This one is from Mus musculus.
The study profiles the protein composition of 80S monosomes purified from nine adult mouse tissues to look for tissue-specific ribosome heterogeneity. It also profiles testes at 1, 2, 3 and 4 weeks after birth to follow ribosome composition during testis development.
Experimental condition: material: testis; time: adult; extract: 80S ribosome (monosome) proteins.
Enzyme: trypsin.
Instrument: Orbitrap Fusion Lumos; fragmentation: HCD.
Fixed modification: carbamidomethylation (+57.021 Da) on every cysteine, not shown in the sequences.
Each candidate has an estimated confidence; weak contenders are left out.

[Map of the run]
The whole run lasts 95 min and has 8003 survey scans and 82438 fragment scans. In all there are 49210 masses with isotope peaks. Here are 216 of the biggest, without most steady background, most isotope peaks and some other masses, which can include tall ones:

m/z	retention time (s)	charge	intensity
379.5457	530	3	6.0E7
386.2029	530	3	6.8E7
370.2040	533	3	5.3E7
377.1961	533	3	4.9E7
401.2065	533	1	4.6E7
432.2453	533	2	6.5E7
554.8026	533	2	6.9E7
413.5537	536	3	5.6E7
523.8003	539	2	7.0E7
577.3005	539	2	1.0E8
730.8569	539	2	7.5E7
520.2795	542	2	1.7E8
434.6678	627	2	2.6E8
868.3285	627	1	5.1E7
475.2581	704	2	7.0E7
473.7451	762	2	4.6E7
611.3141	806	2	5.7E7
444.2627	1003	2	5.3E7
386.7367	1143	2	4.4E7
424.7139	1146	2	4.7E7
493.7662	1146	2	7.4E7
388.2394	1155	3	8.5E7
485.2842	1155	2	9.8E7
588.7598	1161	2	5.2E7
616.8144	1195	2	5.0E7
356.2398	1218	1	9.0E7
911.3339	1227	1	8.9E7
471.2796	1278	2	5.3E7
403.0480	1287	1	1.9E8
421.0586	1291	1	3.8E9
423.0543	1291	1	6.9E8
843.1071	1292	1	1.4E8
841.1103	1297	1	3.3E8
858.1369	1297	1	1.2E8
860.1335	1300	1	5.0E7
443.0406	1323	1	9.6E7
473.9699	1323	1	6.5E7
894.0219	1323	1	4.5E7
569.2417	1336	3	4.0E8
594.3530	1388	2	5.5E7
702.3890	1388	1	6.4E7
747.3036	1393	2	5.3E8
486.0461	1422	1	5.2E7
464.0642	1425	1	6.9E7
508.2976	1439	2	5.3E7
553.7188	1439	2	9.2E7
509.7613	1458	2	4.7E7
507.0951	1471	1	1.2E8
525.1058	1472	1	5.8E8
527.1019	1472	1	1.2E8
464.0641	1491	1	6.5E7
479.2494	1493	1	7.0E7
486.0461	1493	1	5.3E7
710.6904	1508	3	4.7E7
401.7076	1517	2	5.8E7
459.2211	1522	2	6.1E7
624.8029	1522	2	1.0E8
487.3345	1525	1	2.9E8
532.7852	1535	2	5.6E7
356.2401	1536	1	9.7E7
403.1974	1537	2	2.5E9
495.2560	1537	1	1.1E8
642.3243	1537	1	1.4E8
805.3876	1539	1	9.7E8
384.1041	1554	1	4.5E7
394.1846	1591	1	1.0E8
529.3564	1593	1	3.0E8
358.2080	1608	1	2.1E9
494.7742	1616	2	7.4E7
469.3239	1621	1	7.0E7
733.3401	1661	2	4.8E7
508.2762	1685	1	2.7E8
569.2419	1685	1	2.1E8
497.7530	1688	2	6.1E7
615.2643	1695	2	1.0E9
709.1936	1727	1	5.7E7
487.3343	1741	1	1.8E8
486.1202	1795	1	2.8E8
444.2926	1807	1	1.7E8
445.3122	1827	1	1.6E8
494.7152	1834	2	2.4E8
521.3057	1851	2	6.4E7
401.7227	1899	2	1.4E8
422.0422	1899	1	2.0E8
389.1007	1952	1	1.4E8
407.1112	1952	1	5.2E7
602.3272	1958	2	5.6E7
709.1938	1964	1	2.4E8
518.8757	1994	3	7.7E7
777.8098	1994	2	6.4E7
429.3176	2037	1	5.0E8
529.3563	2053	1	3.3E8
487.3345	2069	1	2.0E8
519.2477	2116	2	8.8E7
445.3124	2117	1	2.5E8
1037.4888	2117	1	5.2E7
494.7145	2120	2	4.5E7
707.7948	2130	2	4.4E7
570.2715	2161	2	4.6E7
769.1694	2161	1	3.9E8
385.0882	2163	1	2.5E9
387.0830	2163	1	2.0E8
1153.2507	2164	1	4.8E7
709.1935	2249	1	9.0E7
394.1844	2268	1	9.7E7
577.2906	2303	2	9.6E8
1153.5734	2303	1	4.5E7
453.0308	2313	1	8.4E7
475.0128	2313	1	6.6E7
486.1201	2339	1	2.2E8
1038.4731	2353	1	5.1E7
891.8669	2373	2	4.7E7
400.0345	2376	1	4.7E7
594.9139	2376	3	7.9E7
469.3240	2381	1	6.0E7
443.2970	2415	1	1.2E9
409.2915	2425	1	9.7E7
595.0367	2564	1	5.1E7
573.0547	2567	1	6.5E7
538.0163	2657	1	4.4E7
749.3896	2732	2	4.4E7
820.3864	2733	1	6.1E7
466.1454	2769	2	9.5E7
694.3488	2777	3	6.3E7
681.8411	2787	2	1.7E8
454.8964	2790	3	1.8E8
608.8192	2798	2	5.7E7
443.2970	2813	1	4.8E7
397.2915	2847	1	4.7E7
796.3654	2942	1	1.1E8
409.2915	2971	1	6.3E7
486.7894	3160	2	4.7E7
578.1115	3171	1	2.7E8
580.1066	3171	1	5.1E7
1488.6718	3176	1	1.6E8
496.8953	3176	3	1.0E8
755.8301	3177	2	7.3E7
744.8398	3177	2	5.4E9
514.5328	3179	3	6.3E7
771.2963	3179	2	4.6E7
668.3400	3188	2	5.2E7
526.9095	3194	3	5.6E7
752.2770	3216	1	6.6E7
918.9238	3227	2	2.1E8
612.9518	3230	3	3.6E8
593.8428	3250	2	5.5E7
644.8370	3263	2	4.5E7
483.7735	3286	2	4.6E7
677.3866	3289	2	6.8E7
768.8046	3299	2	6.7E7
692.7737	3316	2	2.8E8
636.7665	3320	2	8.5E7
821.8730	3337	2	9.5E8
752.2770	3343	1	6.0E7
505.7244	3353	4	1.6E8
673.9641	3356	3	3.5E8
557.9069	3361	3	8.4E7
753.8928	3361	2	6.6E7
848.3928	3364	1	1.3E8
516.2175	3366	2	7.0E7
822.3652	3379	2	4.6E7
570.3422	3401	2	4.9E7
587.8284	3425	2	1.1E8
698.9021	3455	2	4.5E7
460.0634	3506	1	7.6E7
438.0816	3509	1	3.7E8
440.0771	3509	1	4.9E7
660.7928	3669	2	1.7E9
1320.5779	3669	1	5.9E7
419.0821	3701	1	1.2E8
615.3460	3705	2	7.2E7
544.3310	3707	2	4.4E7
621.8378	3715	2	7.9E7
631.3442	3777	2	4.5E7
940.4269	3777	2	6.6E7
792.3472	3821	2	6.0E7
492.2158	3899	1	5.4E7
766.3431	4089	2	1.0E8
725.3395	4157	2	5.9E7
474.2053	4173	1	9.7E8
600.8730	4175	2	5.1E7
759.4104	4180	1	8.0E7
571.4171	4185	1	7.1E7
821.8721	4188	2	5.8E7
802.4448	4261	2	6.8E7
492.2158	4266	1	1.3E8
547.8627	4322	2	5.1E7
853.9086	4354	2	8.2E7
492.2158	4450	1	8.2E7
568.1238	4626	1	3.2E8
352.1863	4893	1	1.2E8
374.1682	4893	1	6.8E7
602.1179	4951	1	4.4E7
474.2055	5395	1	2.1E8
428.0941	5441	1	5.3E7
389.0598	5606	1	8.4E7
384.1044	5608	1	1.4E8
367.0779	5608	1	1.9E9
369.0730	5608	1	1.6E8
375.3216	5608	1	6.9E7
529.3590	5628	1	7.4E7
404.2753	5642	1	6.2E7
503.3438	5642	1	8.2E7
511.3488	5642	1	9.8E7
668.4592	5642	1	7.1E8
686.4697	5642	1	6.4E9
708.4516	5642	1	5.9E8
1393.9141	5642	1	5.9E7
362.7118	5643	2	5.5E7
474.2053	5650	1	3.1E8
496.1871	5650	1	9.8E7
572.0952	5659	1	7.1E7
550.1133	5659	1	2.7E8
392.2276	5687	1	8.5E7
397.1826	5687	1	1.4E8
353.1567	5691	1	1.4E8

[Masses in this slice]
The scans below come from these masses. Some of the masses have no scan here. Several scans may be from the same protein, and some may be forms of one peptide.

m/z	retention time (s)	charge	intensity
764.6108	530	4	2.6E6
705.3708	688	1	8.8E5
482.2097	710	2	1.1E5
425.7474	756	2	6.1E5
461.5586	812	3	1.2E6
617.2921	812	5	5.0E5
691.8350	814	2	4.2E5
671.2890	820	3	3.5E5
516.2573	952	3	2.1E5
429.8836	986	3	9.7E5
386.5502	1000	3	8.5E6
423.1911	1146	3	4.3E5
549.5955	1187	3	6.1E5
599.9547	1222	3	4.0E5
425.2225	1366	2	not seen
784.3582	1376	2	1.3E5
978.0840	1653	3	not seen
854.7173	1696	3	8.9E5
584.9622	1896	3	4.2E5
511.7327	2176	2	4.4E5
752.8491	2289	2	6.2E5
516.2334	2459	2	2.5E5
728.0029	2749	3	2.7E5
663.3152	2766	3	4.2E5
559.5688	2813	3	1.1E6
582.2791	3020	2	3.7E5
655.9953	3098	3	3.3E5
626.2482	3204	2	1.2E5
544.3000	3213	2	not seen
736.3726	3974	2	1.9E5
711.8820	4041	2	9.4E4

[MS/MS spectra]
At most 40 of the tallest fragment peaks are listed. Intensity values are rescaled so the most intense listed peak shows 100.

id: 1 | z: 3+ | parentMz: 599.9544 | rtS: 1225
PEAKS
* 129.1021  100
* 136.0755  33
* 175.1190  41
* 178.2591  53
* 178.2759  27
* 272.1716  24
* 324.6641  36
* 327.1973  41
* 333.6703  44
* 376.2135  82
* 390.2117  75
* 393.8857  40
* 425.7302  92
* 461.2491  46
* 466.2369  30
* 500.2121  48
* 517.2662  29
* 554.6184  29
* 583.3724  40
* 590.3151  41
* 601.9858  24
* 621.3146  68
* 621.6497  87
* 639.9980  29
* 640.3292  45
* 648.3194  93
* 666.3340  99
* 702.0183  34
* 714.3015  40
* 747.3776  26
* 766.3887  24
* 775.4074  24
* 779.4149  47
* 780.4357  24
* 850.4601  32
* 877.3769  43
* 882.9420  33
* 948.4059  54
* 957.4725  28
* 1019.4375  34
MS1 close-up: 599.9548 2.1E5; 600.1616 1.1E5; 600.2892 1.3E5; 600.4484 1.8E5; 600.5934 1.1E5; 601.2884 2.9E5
Candidates:
1. HRSPSTIAAYDVHNTE (90%)
From: Spermatogenesis-associated protein 33 (Spata33, Q8C624)
Explained peaks: 136.0755 Y immonium | 324.6641 b6-H2O++ | 333.6703 b6++ | 390.2117 b7++ | 425.7302 b8++ | 461.2491 b9++ | 500.2121 y4 | 648.3194 b6-H2O | 666.3340 b6 | 714.3015 y6 | 779.4149 b7 | 850.4601 b8 | 877.3769 y7 | 948.4059 y8 | 1019.4375 y9

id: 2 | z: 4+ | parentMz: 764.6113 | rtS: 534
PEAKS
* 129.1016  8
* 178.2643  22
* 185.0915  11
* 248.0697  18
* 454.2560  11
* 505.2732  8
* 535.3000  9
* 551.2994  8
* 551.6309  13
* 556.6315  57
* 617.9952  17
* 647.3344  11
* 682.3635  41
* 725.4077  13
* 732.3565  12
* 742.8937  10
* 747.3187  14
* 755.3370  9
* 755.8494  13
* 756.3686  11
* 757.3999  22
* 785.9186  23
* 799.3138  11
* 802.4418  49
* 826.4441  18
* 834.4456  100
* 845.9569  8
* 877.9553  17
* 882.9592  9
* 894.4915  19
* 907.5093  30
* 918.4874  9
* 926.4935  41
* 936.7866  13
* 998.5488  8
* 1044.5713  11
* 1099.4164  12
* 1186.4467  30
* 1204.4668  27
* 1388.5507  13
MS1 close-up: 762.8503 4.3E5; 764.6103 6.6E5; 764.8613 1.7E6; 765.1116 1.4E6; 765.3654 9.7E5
Candidates:
1. SCSQAGHAGSSSSPSPGPPM(+15.99)KHPKPSVHSR (90%)
From: Nuclear transition protein 2 (Tnp2, P11378)
Explained peaks: 185.0915 internal SP | 248.0697 b2 | 454.2560 y8++ | 505.2732 y13+++ | 556.6315 y15+++ | 617.9952 y17+++ | 682.3635 y6 | 725.4077 y13-CH4SO++ | 757.3999 y13++ | 785.9186 y14++ | 799.3138 b8 | 802.4418 y15-CH4SO++ | 834.4456 y15++ | 845.9569 y16-CH4SO++ | 877.9553 y16++ | 894.4915 y17-CH4SO++ | 907.5093 y8 | 926.4935 y17++ | 936.7866 y28+++ | 1044.5713 y9 | 1099.4164 b12-H2O | 1186.4467 b13-H2O | 1204.4668 b13 | 1388.5507 b15

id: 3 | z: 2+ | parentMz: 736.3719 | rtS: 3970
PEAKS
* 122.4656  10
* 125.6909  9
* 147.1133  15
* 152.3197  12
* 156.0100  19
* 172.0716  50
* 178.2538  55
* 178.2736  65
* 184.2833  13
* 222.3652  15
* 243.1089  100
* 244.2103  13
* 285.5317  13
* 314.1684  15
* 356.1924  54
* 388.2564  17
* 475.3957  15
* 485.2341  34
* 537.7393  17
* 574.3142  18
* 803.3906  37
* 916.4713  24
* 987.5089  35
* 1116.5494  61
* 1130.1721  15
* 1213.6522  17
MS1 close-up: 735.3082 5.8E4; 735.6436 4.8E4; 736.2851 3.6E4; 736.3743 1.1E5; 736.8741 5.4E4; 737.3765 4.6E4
Candidates:
1. (+43.01)-GAAIEALNDGELQK (90%)
From: Hsc70-interacting protein (St13, Q99L47)
Explained peaks: 147.1133 y1 | 172.0716 b2 | 243.1089 b3 | 314.1684 internal AIE | 356.1924 b4 | 388.2564 y3 | 485.2341 b5 | 574.3142 y5 | 803.3906 y7 | 916.4713 y8 | 987.5089 y9 | 1116.5494 y10

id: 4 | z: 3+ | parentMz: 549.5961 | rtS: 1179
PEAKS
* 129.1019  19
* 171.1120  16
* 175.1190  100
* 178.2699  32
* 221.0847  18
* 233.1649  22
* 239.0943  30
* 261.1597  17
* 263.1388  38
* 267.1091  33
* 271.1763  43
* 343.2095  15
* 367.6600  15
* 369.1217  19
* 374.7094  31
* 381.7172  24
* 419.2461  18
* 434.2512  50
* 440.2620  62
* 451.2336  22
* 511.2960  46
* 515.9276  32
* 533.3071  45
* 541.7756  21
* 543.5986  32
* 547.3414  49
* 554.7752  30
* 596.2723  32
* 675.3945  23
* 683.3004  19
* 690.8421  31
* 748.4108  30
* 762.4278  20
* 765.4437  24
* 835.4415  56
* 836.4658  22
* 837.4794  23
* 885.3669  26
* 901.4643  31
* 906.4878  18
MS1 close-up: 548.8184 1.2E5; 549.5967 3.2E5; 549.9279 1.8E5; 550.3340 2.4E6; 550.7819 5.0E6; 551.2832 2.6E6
Candidates:
1. HETLDSSDSQIMKR (99%)
From: Serine protease inhibitor Kazal-type 2 (Spink2, Q8BMY7)
Explained peaks: 175.1190 y1 | 267.1091 b2 | 381.7172 y6++ | 434.2512 y3 | 543.5986 precursor-H2O+++ | 547.3414 y4 | 596.2723 b5 | 675.3945 y5 | 683.3004 b6 | 690.8421 y12++ | 762.4278 y6 | 885.3669 b8

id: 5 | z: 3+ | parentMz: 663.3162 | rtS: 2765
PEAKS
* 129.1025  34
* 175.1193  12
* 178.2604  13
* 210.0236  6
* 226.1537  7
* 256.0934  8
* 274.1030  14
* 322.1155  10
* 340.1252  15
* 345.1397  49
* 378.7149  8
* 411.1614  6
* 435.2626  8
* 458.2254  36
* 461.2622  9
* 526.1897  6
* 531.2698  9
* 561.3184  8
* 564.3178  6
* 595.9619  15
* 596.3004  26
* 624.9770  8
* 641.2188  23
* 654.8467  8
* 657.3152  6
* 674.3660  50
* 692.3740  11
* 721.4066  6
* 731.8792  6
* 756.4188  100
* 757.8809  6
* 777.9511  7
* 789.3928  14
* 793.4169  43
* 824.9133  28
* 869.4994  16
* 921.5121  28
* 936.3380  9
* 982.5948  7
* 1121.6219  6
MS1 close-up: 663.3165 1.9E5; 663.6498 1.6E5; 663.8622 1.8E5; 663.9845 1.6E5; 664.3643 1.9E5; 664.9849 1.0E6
Candidates:
1. DSHADDPESIKTQELFR (99%)
From: Eukaryotic translation initiation factor 4 gamma 3 (Eif4g3, Q80XI3)
Explained peaks: 175.1193 y1 | 322.1155 b3-H2O | 340.1252 b3 | 411.1614 b4 | 461.2622 y7++ | 526.1897 b5 | 561.3184 y9++ | 564.3178 y4 | 595.9619 y15+++ | 596.3004 y15+++ M+1 | 624.9770 y16+++ | 641.2188 b6 | 657.3152 precursor-H2O+++ | 674.3660 y11++ | 692.3740 y5 | 731.8792 y12++ | 789.3928 y13++ | 793.4169 y6 | 824.9133 y14++ | 921.5121 y7 | 936.3380 b9-H2O | 1121.6219 y9

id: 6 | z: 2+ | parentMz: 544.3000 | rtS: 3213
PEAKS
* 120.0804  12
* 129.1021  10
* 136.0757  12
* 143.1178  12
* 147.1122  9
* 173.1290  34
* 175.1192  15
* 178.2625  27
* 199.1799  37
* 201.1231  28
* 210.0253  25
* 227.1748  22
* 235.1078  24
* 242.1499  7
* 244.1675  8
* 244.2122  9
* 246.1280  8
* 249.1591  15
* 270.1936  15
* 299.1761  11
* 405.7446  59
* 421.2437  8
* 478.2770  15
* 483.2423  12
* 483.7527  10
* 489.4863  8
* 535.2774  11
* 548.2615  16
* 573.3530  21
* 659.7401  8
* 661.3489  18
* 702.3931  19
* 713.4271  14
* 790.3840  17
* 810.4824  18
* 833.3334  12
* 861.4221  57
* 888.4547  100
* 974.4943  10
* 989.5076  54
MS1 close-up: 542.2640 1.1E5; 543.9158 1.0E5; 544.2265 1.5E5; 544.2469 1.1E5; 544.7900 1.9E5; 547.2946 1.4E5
Candidates:
1. LLAELMQNR (99%)
From: Ran-binding protein 17 (Ranbp17, Q99NF8)
Explained peaks: 175.1192 y1 | 199.1799 a2 | 227.1748 b2 | 548.2615 y4 | 661.3489 y5 | 790.3840 y6 | 861.4221 y7 | 974.4943 y8
Probably co-isolated: VTGEEWLVR/2 at m/z 544.79, with 201.1231 b2 | 573.3530 y4 | 702.3931 y5 | 888.4547 y7 | 989.5076 y8

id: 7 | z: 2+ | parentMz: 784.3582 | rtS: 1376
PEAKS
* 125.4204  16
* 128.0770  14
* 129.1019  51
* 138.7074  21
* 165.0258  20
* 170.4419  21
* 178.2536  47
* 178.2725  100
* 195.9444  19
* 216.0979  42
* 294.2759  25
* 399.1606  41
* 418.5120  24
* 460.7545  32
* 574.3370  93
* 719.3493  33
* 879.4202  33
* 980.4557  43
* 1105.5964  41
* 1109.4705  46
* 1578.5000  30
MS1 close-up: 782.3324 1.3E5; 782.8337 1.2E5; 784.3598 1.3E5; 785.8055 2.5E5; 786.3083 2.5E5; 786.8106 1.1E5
Candidates: no confident match

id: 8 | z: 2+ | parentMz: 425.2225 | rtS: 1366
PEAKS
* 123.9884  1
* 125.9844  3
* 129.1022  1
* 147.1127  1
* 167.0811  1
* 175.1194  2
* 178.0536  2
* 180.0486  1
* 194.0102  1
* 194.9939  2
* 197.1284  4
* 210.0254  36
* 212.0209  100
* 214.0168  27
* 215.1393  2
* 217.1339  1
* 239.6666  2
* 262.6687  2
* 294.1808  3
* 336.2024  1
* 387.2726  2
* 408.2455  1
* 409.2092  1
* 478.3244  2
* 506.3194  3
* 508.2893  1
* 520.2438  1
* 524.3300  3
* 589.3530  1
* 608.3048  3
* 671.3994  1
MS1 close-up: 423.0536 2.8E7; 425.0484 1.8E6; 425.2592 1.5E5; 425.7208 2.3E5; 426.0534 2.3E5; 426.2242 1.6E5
Candidates:
1. EMLETVK (90%)
From: Eukaryotic translation initiation factor 4 gamma 3 (Eif4g3, Q80XI3)
Explained peaks: 129.1022 y1-H2O | 147.1127 y1 | 589.3530 y5
Probably co-isolated: VRLHPFHVIR/3 at m/z 425.26, with 175.1194 y1 | 387.2726 y3 | 506.3194 b4 | 524.3300 y4 | 671.3994 y5

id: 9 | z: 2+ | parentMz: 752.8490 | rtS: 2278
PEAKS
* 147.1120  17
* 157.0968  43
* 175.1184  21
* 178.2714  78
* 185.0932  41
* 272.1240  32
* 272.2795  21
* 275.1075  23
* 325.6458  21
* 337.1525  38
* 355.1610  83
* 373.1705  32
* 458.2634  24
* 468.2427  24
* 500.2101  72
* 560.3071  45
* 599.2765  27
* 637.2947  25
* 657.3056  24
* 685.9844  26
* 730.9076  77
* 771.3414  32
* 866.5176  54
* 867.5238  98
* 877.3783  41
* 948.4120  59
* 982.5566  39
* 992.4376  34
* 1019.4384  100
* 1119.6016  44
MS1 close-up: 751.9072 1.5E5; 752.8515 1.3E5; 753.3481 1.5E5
Compared with scan 1, this peptide measures about 293.16 Da lighter. The peaks in common include scan 1's y4, y7, y8 and y9. Moved by the same mass: that scan's b6 to 373.1705 (b4 here).
Candidates:
1. SPSTIAAYDVHNTE (99%)
From: Spermatogenesis-associated protein 33 (Spata33, Q8C624)
Explained peaks: 157.0968 a2 | 185.0932 b2 | 272.1240 b3 | 355.1610 b4-H2O | 373.1705 b4 | 468.2427 b5-H2O | 500.2101 y4 | 599.2765 y5 | 877.3783 y7 | 948.4120 y8 | 1019.4384 y9

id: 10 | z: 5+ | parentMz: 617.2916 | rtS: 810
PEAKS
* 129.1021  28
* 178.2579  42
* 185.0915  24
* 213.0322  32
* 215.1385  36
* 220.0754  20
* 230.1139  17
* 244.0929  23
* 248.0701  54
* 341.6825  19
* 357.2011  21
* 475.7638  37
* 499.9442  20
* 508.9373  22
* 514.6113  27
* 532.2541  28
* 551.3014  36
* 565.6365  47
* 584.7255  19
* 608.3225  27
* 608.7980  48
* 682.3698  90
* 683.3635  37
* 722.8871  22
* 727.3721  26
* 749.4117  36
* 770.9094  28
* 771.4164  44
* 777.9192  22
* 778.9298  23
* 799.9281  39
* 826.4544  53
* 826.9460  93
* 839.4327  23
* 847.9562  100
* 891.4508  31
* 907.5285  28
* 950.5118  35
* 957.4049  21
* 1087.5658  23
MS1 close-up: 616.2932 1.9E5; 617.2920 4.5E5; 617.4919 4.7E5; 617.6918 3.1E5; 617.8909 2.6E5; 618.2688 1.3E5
Candidates:
1. SCSQAGHAGSSSSPSPGPPMKHPK(+43.01)PSVHSR (40%)
2. none of these (60%)
From: Nuclear transition protein 2 (Tnp2, P11378), if the peptide is right
Explained peaks: 220.0754 a2 | 248.0701 b2 | 341.6825 y6++ | 475.7638 y8++ | 565.6365 y15+++ | 608.3225 internal PGPPMK | 682.3698 y6 | 770.9094 y13++ | 771.4164 y13++ M+1 | 839.4327 y15-NH3++ | 847.9562 y15++ | 891.4508 y16++ | 950.5118 y8 | 1087.5658 y9

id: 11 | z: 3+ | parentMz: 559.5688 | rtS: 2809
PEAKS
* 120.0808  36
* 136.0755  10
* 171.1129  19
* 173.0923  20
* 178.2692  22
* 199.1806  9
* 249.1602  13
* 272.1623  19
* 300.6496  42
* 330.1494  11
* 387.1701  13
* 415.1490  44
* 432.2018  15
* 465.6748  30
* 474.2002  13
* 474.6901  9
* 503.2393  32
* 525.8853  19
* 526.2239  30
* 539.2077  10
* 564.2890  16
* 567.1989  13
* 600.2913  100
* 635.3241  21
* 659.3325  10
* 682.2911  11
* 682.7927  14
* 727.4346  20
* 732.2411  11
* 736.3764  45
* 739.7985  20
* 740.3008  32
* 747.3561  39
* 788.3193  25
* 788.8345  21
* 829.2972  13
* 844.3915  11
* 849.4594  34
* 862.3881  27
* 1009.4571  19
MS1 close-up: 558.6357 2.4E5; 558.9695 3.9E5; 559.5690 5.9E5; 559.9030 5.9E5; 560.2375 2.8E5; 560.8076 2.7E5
Candidates:
1. TPDCGHFDFPACPR (99%)
From: Serine protease inhibitor Kazal-type 2 (Spink2, Q8BMY7)
Explained peaks: 120.0808 F immonium | 171.1129 a2 | 300.6496 y5++ | 432.2018 y3 | 465.6748 b8++ | 503.2393 y4 | 525.8853 y13+++ | 526.2239 y13+++ M+1 | 539.2077 b9++ | 567.1989 internal PDCGH | 600.2913 y5 | 682.2911 y11++ | 682.7927 y11++ M+1 | 739.7985 y12++ | 740.3008 y12++ M+1 | 747.3561 y6 | 788.3193 y13++ | 862.3881 y7 | 1009.4571 y8

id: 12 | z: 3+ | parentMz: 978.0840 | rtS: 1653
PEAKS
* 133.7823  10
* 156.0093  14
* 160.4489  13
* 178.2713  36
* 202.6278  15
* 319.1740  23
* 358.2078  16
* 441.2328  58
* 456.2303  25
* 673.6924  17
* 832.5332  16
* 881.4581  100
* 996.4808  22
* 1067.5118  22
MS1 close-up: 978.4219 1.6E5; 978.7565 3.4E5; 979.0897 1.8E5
Candidates:
1. EMQDKAESESDGQAEETADPQSLHSGR (60%)
2. none of these (40%)
From: Eukaryotic translation initiation factor 4 gamma 3 (Eif4g3, Q80XI3), if the peptide is right
Explained peaks: 319.1740 y3 | 441.2328 y8++ | 456.2303 y4 | 881.4581 y8 | 996.4808 y9 | 1067.5118 y10

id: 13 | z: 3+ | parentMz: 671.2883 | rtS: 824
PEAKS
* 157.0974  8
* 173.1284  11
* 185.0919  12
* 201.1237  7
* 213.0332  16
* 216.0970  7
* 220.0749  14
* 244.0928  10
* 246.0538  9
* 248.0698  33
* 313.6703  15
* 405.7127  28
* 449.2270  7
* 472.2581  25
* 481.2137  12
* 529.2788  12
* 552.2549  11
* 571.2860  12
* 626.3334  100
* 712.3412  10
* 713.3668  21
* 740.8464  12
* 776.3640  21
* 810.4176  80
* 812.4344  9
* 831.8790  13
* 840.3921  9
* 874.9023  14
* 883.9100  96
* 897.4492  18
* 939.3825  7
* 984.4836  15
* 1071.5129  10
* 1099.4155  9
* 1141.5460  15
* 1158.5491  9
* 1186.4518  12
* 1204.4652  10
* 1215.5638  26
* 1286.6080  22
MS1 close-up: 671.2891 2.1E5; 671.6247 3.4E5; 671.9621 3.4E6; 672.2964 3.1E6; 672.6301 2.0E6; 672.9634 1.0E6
Candidates: unassigned

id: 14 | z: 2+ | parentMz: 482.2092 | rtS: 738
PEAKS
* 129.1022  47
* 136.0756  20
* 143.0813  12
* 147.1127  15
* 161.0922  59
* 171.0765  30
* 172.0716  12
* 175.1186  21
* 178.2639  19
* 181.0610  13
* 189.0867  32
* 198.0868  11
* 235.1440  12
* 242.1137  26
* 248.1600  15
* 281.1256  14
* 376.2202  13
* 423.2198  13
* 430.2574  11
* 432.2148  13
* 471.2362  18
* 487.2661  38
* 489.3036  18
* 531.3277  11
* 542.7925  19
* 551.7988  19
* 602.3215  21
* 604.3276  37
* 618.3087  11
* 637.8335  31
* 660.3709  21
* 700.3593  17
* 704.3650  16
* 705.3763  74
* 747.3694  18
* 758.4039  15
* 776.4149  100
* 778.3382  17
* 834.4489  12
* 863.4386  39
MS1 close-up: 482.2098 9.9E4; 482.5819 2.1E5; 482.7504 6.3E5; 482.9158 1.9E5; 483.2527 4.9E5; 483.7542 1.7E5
Candidates:
1. GQCMPGASR (90%)
From: A-kinase anchor protein 8-like (Akap8l, Q9R0L7)
Explained peaks: 175.1186 y1 | 487.2661 y5 | 618.3087 y6 | 778.3382 y7
Probably co-isolated: TSATDLQTK/2 at m/z 482.75, with 147.1127 y1 | 189.0867 b2 | 248.1600 y2 | 376.2202 y3 | 489.3036 y4 | 604.3276 y5 | 705.3763 y6 | 776.4149 y7

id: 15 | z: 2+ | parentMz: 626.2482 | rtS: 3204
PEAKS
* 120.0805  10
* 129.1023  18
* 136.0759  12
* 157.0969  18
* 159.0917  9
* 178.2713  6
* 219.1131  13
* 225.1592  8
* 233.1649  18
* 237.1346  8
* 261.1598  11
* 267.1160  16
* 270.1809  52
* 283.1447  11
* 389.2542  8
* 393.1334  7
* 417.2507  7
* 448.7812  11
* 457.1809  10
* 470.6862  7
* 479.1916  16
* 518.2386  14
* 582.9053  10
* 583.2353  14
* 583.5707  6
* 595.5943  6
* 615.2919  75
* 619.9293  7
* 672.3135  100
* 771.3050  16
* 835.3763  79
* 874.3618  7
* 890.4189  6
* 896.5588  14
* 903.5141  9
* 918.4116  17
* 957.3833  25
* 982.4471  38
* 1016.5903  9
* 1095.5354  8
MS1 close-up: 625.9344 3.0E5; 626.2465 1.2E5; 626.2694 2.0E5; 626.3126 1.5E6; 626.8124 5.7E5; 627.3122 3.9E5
Candidates:
1. YMWGTDCYR (90%)
From: Ubiquitin conjugation factor E4 A (Ube4a, E9Q735)
Explained peaks: 136.0759 Y immonium | 159.0917 W immonium | 267.1160 a2 | 470.6862 y7-NH3++ | 479.1916 y7++ | 771.3050 y6 | 957.3833 y7
Probably co-isolated: GVLFYGPPGCGK/2 at m/z 626.31, with 157.0969 b2 | 270.1809 b3 | 417.2507 b4 | 518.2386 y5 | 615.2919 y6 | 672.3135 y7 | 835.3763 y8 | 982.4471 y9 | 1095.5354 y10

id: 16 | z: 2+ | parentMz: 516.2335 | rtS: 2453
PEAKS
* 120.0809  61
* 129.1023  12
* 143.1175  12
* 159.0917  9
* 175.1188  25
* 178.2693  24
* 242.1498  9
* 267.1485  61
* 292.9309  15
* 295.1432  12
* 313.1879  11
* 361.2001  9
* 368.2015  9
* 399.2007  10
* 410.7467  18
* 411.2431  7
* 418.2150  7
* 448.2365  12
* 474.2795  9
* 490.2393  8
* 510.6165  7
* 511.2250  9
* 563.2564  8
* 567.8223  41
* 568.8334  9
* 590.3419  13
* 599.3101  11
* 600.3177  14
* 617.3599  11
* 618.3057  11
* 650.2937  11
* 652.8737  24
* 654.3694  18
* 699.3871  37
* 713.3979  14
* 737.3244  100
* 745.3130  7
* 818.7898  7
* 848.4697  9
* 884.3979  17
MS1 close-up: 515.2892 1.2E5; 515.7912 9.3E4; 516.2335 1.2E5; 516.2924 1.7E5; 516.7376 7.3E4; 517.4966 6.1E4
Candidates:
1. FFSSDICR (99%)
From: Platelet glycoprotein 4 (Cd36, Q08857)
Explained peaks: 120.0809 F immonium | 175.1188 y1 | 267.1485 a2 | 295.1432 b2 | 448.2365 y3 | 563.2564 y4 | 650.2937 y5 | 737.3244 y6 | 884.3979 y7

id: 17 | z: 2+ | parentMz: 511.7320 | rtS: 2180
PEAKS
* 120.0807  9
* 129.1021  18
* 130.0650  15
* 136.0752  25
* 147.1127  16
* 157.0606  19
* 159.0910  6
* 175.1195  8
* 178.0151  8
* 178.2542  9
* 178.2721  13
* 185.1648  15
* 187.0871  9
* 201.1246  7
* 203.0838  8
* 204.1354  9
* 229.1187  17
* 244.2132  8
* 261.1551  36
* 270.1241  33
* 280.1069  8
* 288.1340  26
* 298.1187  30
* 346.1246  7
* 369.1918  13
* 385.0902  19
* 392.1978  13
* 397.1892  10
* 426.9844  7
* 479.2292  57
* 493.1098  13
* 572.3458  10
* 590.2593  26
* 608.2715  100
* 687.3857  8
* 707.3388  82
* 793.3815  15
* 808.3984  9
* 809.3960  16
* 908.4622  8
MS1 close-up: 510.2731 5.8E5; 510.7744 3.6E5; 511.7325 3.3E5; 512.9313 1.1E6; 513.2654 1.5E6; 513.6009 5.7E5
Candidates:
1. EWVESMGGK (99%)
From: Hsc70-interacting protein (St13, Q99L47)
Explained peaks: 129.1021 y1-H2O | 147.1127 y1 | 159.0910 W immonium | 201.1246 internal VE-CO | 204.1354 y2 | 229.1187 internal VE | 261.1551 y3 | 288.1340 a2 | 298.1187 b2-H2O | 392.1978 y4 | 397.1892 b3-H2O | 479.2292 y5 | 590.2593 y6-H2O | 608.2715 y6 | 707.3388 y7

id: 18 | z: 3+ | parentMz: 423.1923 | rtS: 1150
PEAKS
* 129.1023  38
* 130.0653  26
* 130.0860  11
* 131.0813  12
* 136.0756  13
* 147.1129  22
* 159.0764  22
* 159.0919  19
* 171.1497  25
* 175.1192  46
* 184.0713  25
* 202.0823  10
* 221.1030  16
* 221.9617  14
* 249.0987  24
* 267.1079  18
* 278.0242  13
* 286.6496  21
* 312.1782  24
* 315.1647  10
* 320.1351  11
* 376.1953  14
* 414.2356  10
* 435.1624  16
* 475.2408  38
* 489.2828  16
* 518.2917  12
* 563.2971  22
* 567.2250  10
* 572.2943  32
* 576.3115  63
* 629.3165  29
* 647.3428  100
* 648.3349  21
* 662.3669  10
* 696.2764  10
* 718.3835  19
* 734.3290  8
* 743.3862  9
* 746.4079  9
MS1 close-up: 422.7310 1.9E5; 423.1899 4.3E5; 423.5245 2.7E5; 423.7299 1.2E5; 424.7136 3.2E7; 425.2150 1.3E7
Candidates:
1. EHADWGPYHR (99%)
From: Spermatogenesis-associated protein 33 (Spata33, Q8C624)
Explained peaks: 136.0756 Y immonium | 159.0919 W immonium | 175.1192 y1 | 249.0987 b2-H2O | 267.1079 b2 | 286.6496 y4++ | 312.1782 y2 | 315.1647 y5++ | 320.1351 b5++ | 435.1624 b4-H2O | 475.2408 y3 | 572.2943 y4 | 629.3165 y5 | 696.2764 b6

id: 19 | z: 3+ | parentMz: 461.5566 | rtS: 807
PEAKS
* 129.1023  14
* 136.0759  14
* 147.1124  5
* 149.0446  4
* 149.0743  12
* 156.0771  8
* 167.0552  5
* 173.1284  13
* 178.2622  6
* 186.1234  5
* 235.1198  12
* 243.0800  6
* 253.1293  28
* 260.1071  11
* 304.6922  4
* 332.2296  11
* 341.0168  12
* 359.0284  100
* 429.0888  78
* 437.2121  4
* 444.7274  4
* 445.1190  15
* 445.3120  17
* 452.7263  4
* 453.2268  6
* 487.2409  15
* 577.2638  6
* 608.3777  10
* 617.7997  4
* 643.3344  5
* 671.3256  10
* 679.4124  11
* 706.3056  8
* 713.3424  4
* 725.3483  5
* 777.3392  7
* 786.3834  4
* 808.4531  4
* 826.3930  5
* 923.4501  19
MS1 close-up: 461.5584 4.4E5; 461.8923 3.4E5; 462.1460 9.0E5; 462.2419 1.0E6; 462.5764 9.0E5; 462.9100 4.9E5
Candidates:
1. MQSLPTTHPHPH (99%)
From: Nuclear transition protein 2 (Tnp2, P11378)
Explained peaks: 156.0771 y1 | 235.1198 y2-H2O | 243.0800 b2-NH3 | 253.1293 y2 | 260.1071 b2 | 437.2121 internal PTTH | 453.2268 y8-H2O++ | 487.2409 y4 | 617.7997 y11-NH3++ | 671.3256 internal PTTHPH | 725.3483 y6 | 826.3930 y7 | 923.4501 y8

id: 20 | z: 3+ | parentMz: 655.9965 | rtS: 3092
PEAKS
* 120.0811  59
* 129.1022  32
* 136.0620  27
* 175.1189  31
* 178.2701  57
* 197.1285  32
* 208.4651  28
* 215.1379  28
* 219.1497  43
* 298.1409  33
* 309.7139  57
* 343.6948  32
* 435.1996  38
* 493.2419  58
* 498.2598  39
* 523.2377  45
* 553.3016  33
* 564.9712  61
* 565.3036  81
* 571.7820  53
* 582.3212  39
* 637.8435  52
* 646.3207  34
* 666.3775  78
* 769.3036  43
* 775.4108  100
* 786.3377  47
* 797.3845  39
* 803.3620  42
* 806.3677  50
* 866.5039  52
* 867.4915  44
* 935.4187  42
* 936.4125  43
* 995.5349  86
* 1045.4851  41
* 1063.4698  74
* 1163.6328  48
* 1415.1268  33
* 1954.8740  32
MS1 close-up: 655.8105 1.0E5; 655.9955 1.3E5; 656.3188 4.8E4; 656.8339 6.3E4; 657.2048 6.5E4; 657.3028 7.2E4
Candidates:
1. QSDKESQPAESLLFATSK (90%)
From: Spermatogenesis-associated protein 33 (Spata33, Q8C624)
Explained peaks: 120.0811 F immonium | 129.1022 y1-H2O | 298.1409 internal PAE | 498.2598 internal PAESL | 553.3016 y5 | 582.3212 y11++ | 637.8435 y12-NH3++ | 666.3775 y6 | 786.3377 b7-NH3 | 803.3620 b7 | 866.5039 y8 | 995.5349 y9 | 1163.6328 y11

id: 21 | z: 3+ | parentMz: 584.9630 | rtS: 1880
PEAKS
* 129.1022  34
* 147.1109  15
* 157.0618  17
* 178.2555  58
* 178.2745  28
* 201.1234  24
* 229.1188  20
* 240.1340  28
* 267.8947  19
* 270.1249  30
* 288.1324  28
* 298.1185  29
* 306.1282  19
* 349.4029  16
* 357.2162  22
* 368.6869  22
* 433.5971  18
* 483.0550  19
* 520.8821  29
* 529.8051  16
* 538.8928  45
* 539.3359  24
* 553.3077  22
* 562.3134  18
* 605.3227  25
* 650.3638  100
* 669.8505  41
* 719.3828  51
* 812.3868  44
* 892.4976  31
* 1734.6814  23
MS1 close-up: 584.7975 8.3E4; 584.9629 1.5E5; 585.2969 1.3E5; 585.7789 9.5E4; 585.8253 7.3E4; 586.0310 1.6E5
Candidates:
1. EWVESMGGKVPPATHK (90%)
From: Hsc70-interacting protein (St13, Q99L47)
Explained peaks: 129.1022 y1-H2O | 147.1109 y1 | 288.1324 a2 | 298.1185 b2-H2O | 553.3077 y5 | 605.3227 y12++ | 650.3638 y6 | 669.8505 y13++ | 719.3828 y14++

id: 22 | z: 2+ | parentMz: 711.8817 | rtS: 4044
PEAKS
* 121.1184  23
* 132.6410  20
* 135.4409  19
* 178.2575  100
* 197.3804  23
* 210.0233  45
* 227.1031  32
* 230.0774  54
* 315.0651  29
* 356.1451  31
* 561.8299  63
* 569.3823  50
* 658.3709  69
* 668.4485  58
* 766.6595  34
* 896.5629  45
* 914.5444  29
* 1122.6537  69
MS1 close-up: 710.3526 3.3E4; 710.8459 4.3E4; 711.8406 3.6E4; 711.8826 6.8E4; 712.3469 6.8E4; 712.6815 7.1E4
Candidates:
1. DGGAPEEVVAPLLR (90%)
From: Tubulin polyglutamylase complex subunit 1 (Tpgs1, Q99MS8)
Explained peaks: 227.1031 internal PE | 230.0774 b3 | 356.1451 internal PEE | 561.8299 y10++ | 569.3823 y5 | 668.4485 y6 | 896.5629 y8 | 1122.6537 y10

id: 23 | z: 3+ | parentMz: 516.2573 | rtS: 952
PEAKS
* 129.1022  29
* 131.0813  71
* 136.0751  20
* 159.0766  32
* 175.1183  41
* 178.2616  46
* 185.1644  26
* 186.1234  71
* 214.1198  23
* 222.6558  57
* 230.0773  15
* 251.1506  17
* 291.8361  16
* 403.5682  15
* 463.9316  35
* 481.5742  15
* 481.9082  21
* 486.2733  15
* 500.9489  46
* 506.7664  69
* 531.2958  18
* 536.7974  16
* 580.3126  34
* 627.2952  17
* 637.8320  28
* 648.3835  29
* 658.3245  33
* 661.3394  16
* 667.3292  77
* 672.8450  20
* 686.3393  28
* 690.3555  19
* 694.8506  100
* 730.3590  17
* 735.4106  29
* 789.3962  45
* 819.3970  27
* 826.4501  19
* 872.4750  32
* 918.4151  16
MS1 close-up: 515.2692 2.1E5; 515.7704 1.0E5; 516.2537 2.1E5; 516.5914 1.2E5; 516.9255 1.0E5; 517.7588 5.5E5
Candidates:
1. SANDSTVHSPFTKR (99%)
From: Ubiquitin-associated protein 2-like (Ubap2l, Q80X50)
Explained peaks: 131.0813 a2 | 159.0766 b2 | 175.1183 y1 | 486.2733 y8++ | 536.7974 y9++ | 580.3126 y10++ | 637.8320 y11++ | 648.3835 y5 | 686.3393 y12-NH3++ | 694.8506 y12++ | 730.3590 y13++ | 735.4106 y6 | 872.4750 y7

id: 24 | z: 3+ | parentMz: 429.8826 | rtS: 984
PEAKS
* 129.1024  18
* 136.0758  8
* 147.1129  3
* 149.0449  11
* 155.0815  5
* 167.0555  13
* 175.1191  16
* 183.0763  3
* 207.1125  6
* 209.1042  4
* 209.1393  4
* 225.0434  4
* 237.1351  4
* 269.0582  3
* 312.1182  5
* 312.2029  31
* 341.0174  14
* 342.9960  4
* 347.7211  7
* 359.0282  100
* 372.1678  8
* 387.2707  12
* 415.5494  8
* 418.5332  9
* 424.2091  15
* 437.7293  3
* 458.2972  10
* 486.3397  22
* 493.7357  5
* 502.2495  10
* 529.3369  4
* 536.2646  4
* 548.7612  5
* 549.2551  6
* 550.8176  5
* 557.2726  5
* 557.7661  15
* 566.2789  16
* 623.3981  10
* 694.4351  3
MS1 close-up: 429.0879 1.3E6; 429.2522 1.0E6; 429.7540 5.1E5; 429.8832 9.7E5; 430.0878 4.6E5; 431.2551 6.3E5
Candidates:
1. (+43.01)-LQEEERERR (90%)
From: Small ribosomal subunit protein eS17 (Rps17, P63276)
Explained peaks: 129.1024 a1 | 175.1191 y1 | 424.2091 precursor-NH3+++ | 437.7293 y6++ | 493.7357 y7-NH3++ | 502.2495 y7++ | 557.2726 b8++ | 557.7661 y8-NH3++ | 566.2789 y8++

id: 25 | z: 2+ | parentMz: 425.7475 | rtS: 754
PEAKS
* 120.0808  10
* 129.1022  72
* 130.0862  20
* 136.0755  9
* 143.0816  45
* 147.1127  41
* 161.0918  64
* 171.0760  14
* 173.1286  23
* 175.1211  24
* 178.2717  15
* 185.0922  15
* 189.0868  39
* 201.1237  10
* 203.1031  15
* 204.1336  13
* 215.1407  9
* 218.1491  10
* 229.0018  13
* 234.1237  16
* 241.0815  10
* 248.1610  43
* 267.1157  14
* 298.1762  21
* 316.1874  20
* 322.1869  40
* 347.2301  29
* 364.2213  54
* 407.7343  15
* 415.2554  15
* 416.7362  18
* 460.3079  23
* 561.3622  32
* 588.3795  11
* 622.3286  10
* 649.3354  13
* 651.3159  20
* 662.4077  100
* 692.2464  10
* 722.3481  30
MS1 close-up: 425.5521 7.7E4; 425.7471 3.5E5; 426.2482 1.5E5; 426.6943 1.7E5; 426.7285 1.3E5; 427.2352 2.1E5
Candidates:
1. STTTLVTK (99%)
From: Spermatogenesis-associated protein 33 (Spata33, Q8C624)
Explained peaks: 129.1022 y1-H2O | 130.0862 y1-NH3 | 147.1127 y1 | 161.0918 a2 | 171.0760 b2-H2O | 173.1286 internal VT-CO | 185.0922 internal TT-H2O | 189.0868 b2 | 201.1237 internal VT | 203.1031 internal TT | 215.1407 internal TL | 248.1610 y2 | 298.1762 internal TTL-H2O | 316.1874 internal TTL | 347.2301 y3 | 415.2554 internal TTLV | 416.7362 precursor-H2O++ | 460.3079 y4 | 561.3622 y5 | 662.4077 y6

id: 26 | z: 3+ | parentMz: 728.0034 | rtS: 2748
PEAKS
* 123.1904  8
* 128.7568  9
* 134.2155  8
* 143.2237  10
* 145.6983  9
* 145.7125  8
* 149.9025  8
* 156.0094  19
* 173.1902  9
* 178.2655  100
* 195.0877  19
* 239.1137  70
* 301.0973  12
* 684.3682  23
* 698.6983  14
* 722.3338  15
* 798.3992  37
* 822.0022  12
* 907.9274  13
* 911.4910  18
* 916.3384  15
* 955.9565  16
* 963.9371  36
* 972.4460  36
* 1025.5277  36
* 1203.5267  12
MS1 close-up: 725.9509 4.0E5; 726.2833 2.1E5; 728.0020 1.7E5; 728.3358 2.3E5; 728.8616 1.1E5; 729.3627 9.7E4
Candidates:
1. THQEMCEQLNINHMIQR (90%)
From: Ubiquitin conjugation factor E4 A (Ube4a, E9Q735)
Explained peaks: 239.1137 b2 | 684.3682 y5 | 722.3338 precursor-NH3+++ | 798.3992 y6 | 911.4910 y7 | 916.3384 b7 | 963.9371 y15-NH3++ | 972.4460 y15++ | 1025.5277 y8

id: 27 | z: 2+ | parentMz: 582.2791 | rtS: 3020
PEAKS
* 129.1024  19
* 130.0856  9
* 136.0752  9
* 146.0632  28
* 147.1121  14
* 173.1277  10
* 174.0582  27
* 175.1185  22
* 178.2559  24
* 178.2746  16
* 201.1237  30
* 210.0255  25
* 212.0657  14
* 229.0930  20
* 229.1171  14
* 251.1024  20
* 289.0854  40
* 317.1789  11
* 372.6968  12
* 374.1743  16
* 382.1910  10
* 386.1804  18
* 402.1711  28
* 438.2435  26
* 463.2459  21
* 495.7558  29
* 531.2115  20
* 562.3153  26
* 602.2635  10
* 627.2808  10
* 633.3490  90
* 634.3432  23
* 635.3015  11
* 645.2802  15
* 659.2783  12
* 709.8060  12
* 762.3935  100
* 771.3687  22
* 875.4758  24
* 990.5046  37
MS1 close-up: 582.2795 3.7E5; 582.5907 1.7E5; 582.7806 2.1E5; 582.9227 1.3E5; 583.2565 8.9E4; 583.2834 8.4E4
Candidates:
1. (+42.01)-MDLEAVCKR (99%)
From: Phosphoacetylglucosamine mutase (Pgm3, Q9CYR6)
Explained peaks: 146.0632 a1 | 174.0582 b1 | 175.1185 y1 | 201.1237 internal DL-CO | 229.1171 internal DL | 289.0854 b2 | 317.1789 y5++ | 372.6968 y6-H2O++ | 374.1743 a3 | 402.1711 b3 | 438.2435 y7++ | 463.2459 y3 | 495.7558 y8++ | 531.2115 b4 | 562.3153 y4 | 633.3490 y5 | 762.3935 y6 | 875.4758 y7 | 990.5046 y8

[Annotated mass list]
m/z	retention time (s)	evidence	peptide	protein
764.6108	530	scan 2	SCSQAGHAGSSSSPSPGPPM(+15.99)KHPKPSVHSR	Tnp2
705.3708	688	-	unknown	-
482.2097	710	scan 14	GQCMPGASR	Akap8l
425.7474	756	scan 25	STTTLVTK	Spata33
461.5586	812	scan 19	MQSLPTTHPHPH	Tnp2
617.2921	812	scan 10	SCSQAGHAGSSSSPSPGPPMKHPK(+43.01)PSVHSR (only a guess)	Tnp2, if the peptide is right
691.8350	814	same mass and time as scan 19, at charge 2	MQSLPTTHPHPH	Tnp2
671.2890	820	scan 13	unknown	-
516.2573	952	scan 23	SANDSTVHSPFTKR	Ubap2l
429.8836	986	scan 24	(+43.01)-LQEEERERR	Rps17
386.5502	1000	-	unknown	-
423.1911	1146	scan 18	EHADWGPYHR	Spata33
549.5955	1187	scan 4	HETLDSSDSQIMKR	Spink2
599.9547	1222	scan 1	HRSPSTIAAYDVHNTE	Spata33
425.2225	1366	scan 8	EMLETVK	Eif4g3
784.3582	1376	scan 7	unknown	-
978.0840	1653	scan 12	EMQDKAESESDGQAEETADPQSLHSGR (uncertain)	Eif4g3, if the peptide is right
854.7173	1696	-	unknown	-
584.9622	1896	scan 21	EWVESMGGKVPPATHK	St13
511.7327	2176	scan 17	EWVESMGGK	St13
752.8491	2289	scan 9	SPSTIAAYDVHNTE	Spata33
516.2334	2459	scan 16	FFSSDICR	Cd36
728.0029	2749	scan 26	THQEMCEQLNINHMIQR	Ube4a
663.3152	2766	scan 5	DSHADDPESIKTQELFR	Eif4g3
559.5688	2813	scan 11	TPDCGHFDFPACPR	Spink2
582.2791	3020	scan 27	(+42.01)-MDLEAVCKR	Pgm3
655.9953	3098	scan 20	QSDKESQPAESLLFATSK	Spata33
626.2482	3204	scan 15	YMWGTDCYR	Ube4a
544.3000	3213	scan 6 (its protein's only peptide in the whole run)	LLAELMQNR	Ranbp17 (rests on one peptide)
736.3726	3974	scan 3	(+43.01)-GAAIEALNDGELQK	St13
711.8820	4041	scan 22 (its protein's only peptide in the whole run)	DGGAPEEVVAPLLR	Tpgs1 (rests on one peptide)

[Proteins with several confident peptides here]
- Scans 1, 9, 18, 20 and 25: 5 peptides of Spermatogenesis-associated protein 33 (Spata33, Q8C624). These scans cover residues 17-24, 36-53 and 107-132 of its 132 residues.
- Scans 2 and 19: 2 peptides of Nuclear transition protein 2 (Tnp2, P11378). These scans cover residues 5-16 and 40-69 of its 117 residues. Scan 10 may belong here too.
- Scans 3, 17 and 21: 3 peptides of Hsc70-interacting protein (St13, Q99L47). These scans cover residues 33-48 and 118-131 of its 371 residues.
- Scans 4 and 11: 2 peptides of Serine protease inhibitor Kazal-type 2 (Spink2, Q8BMY7). These scans cover residues 17-30 and 35-48 of its 86 residues.
- Scans 5 and 8: 2 peptides of Eukaryotic translation initiation factor 4 gamma 3 (Eif4g3, Q80XI3). These scans cover residues 735-751 and 1166-1172 of its 1579 residues. Scan 12 may belong here too.
- Scans 15 and 26: 2 peptides of Ubiquitin conjugation factor E4 A (Ube4a, E9Q735). These scans cover residues 74-90 and 754-762 of its 1028 residues.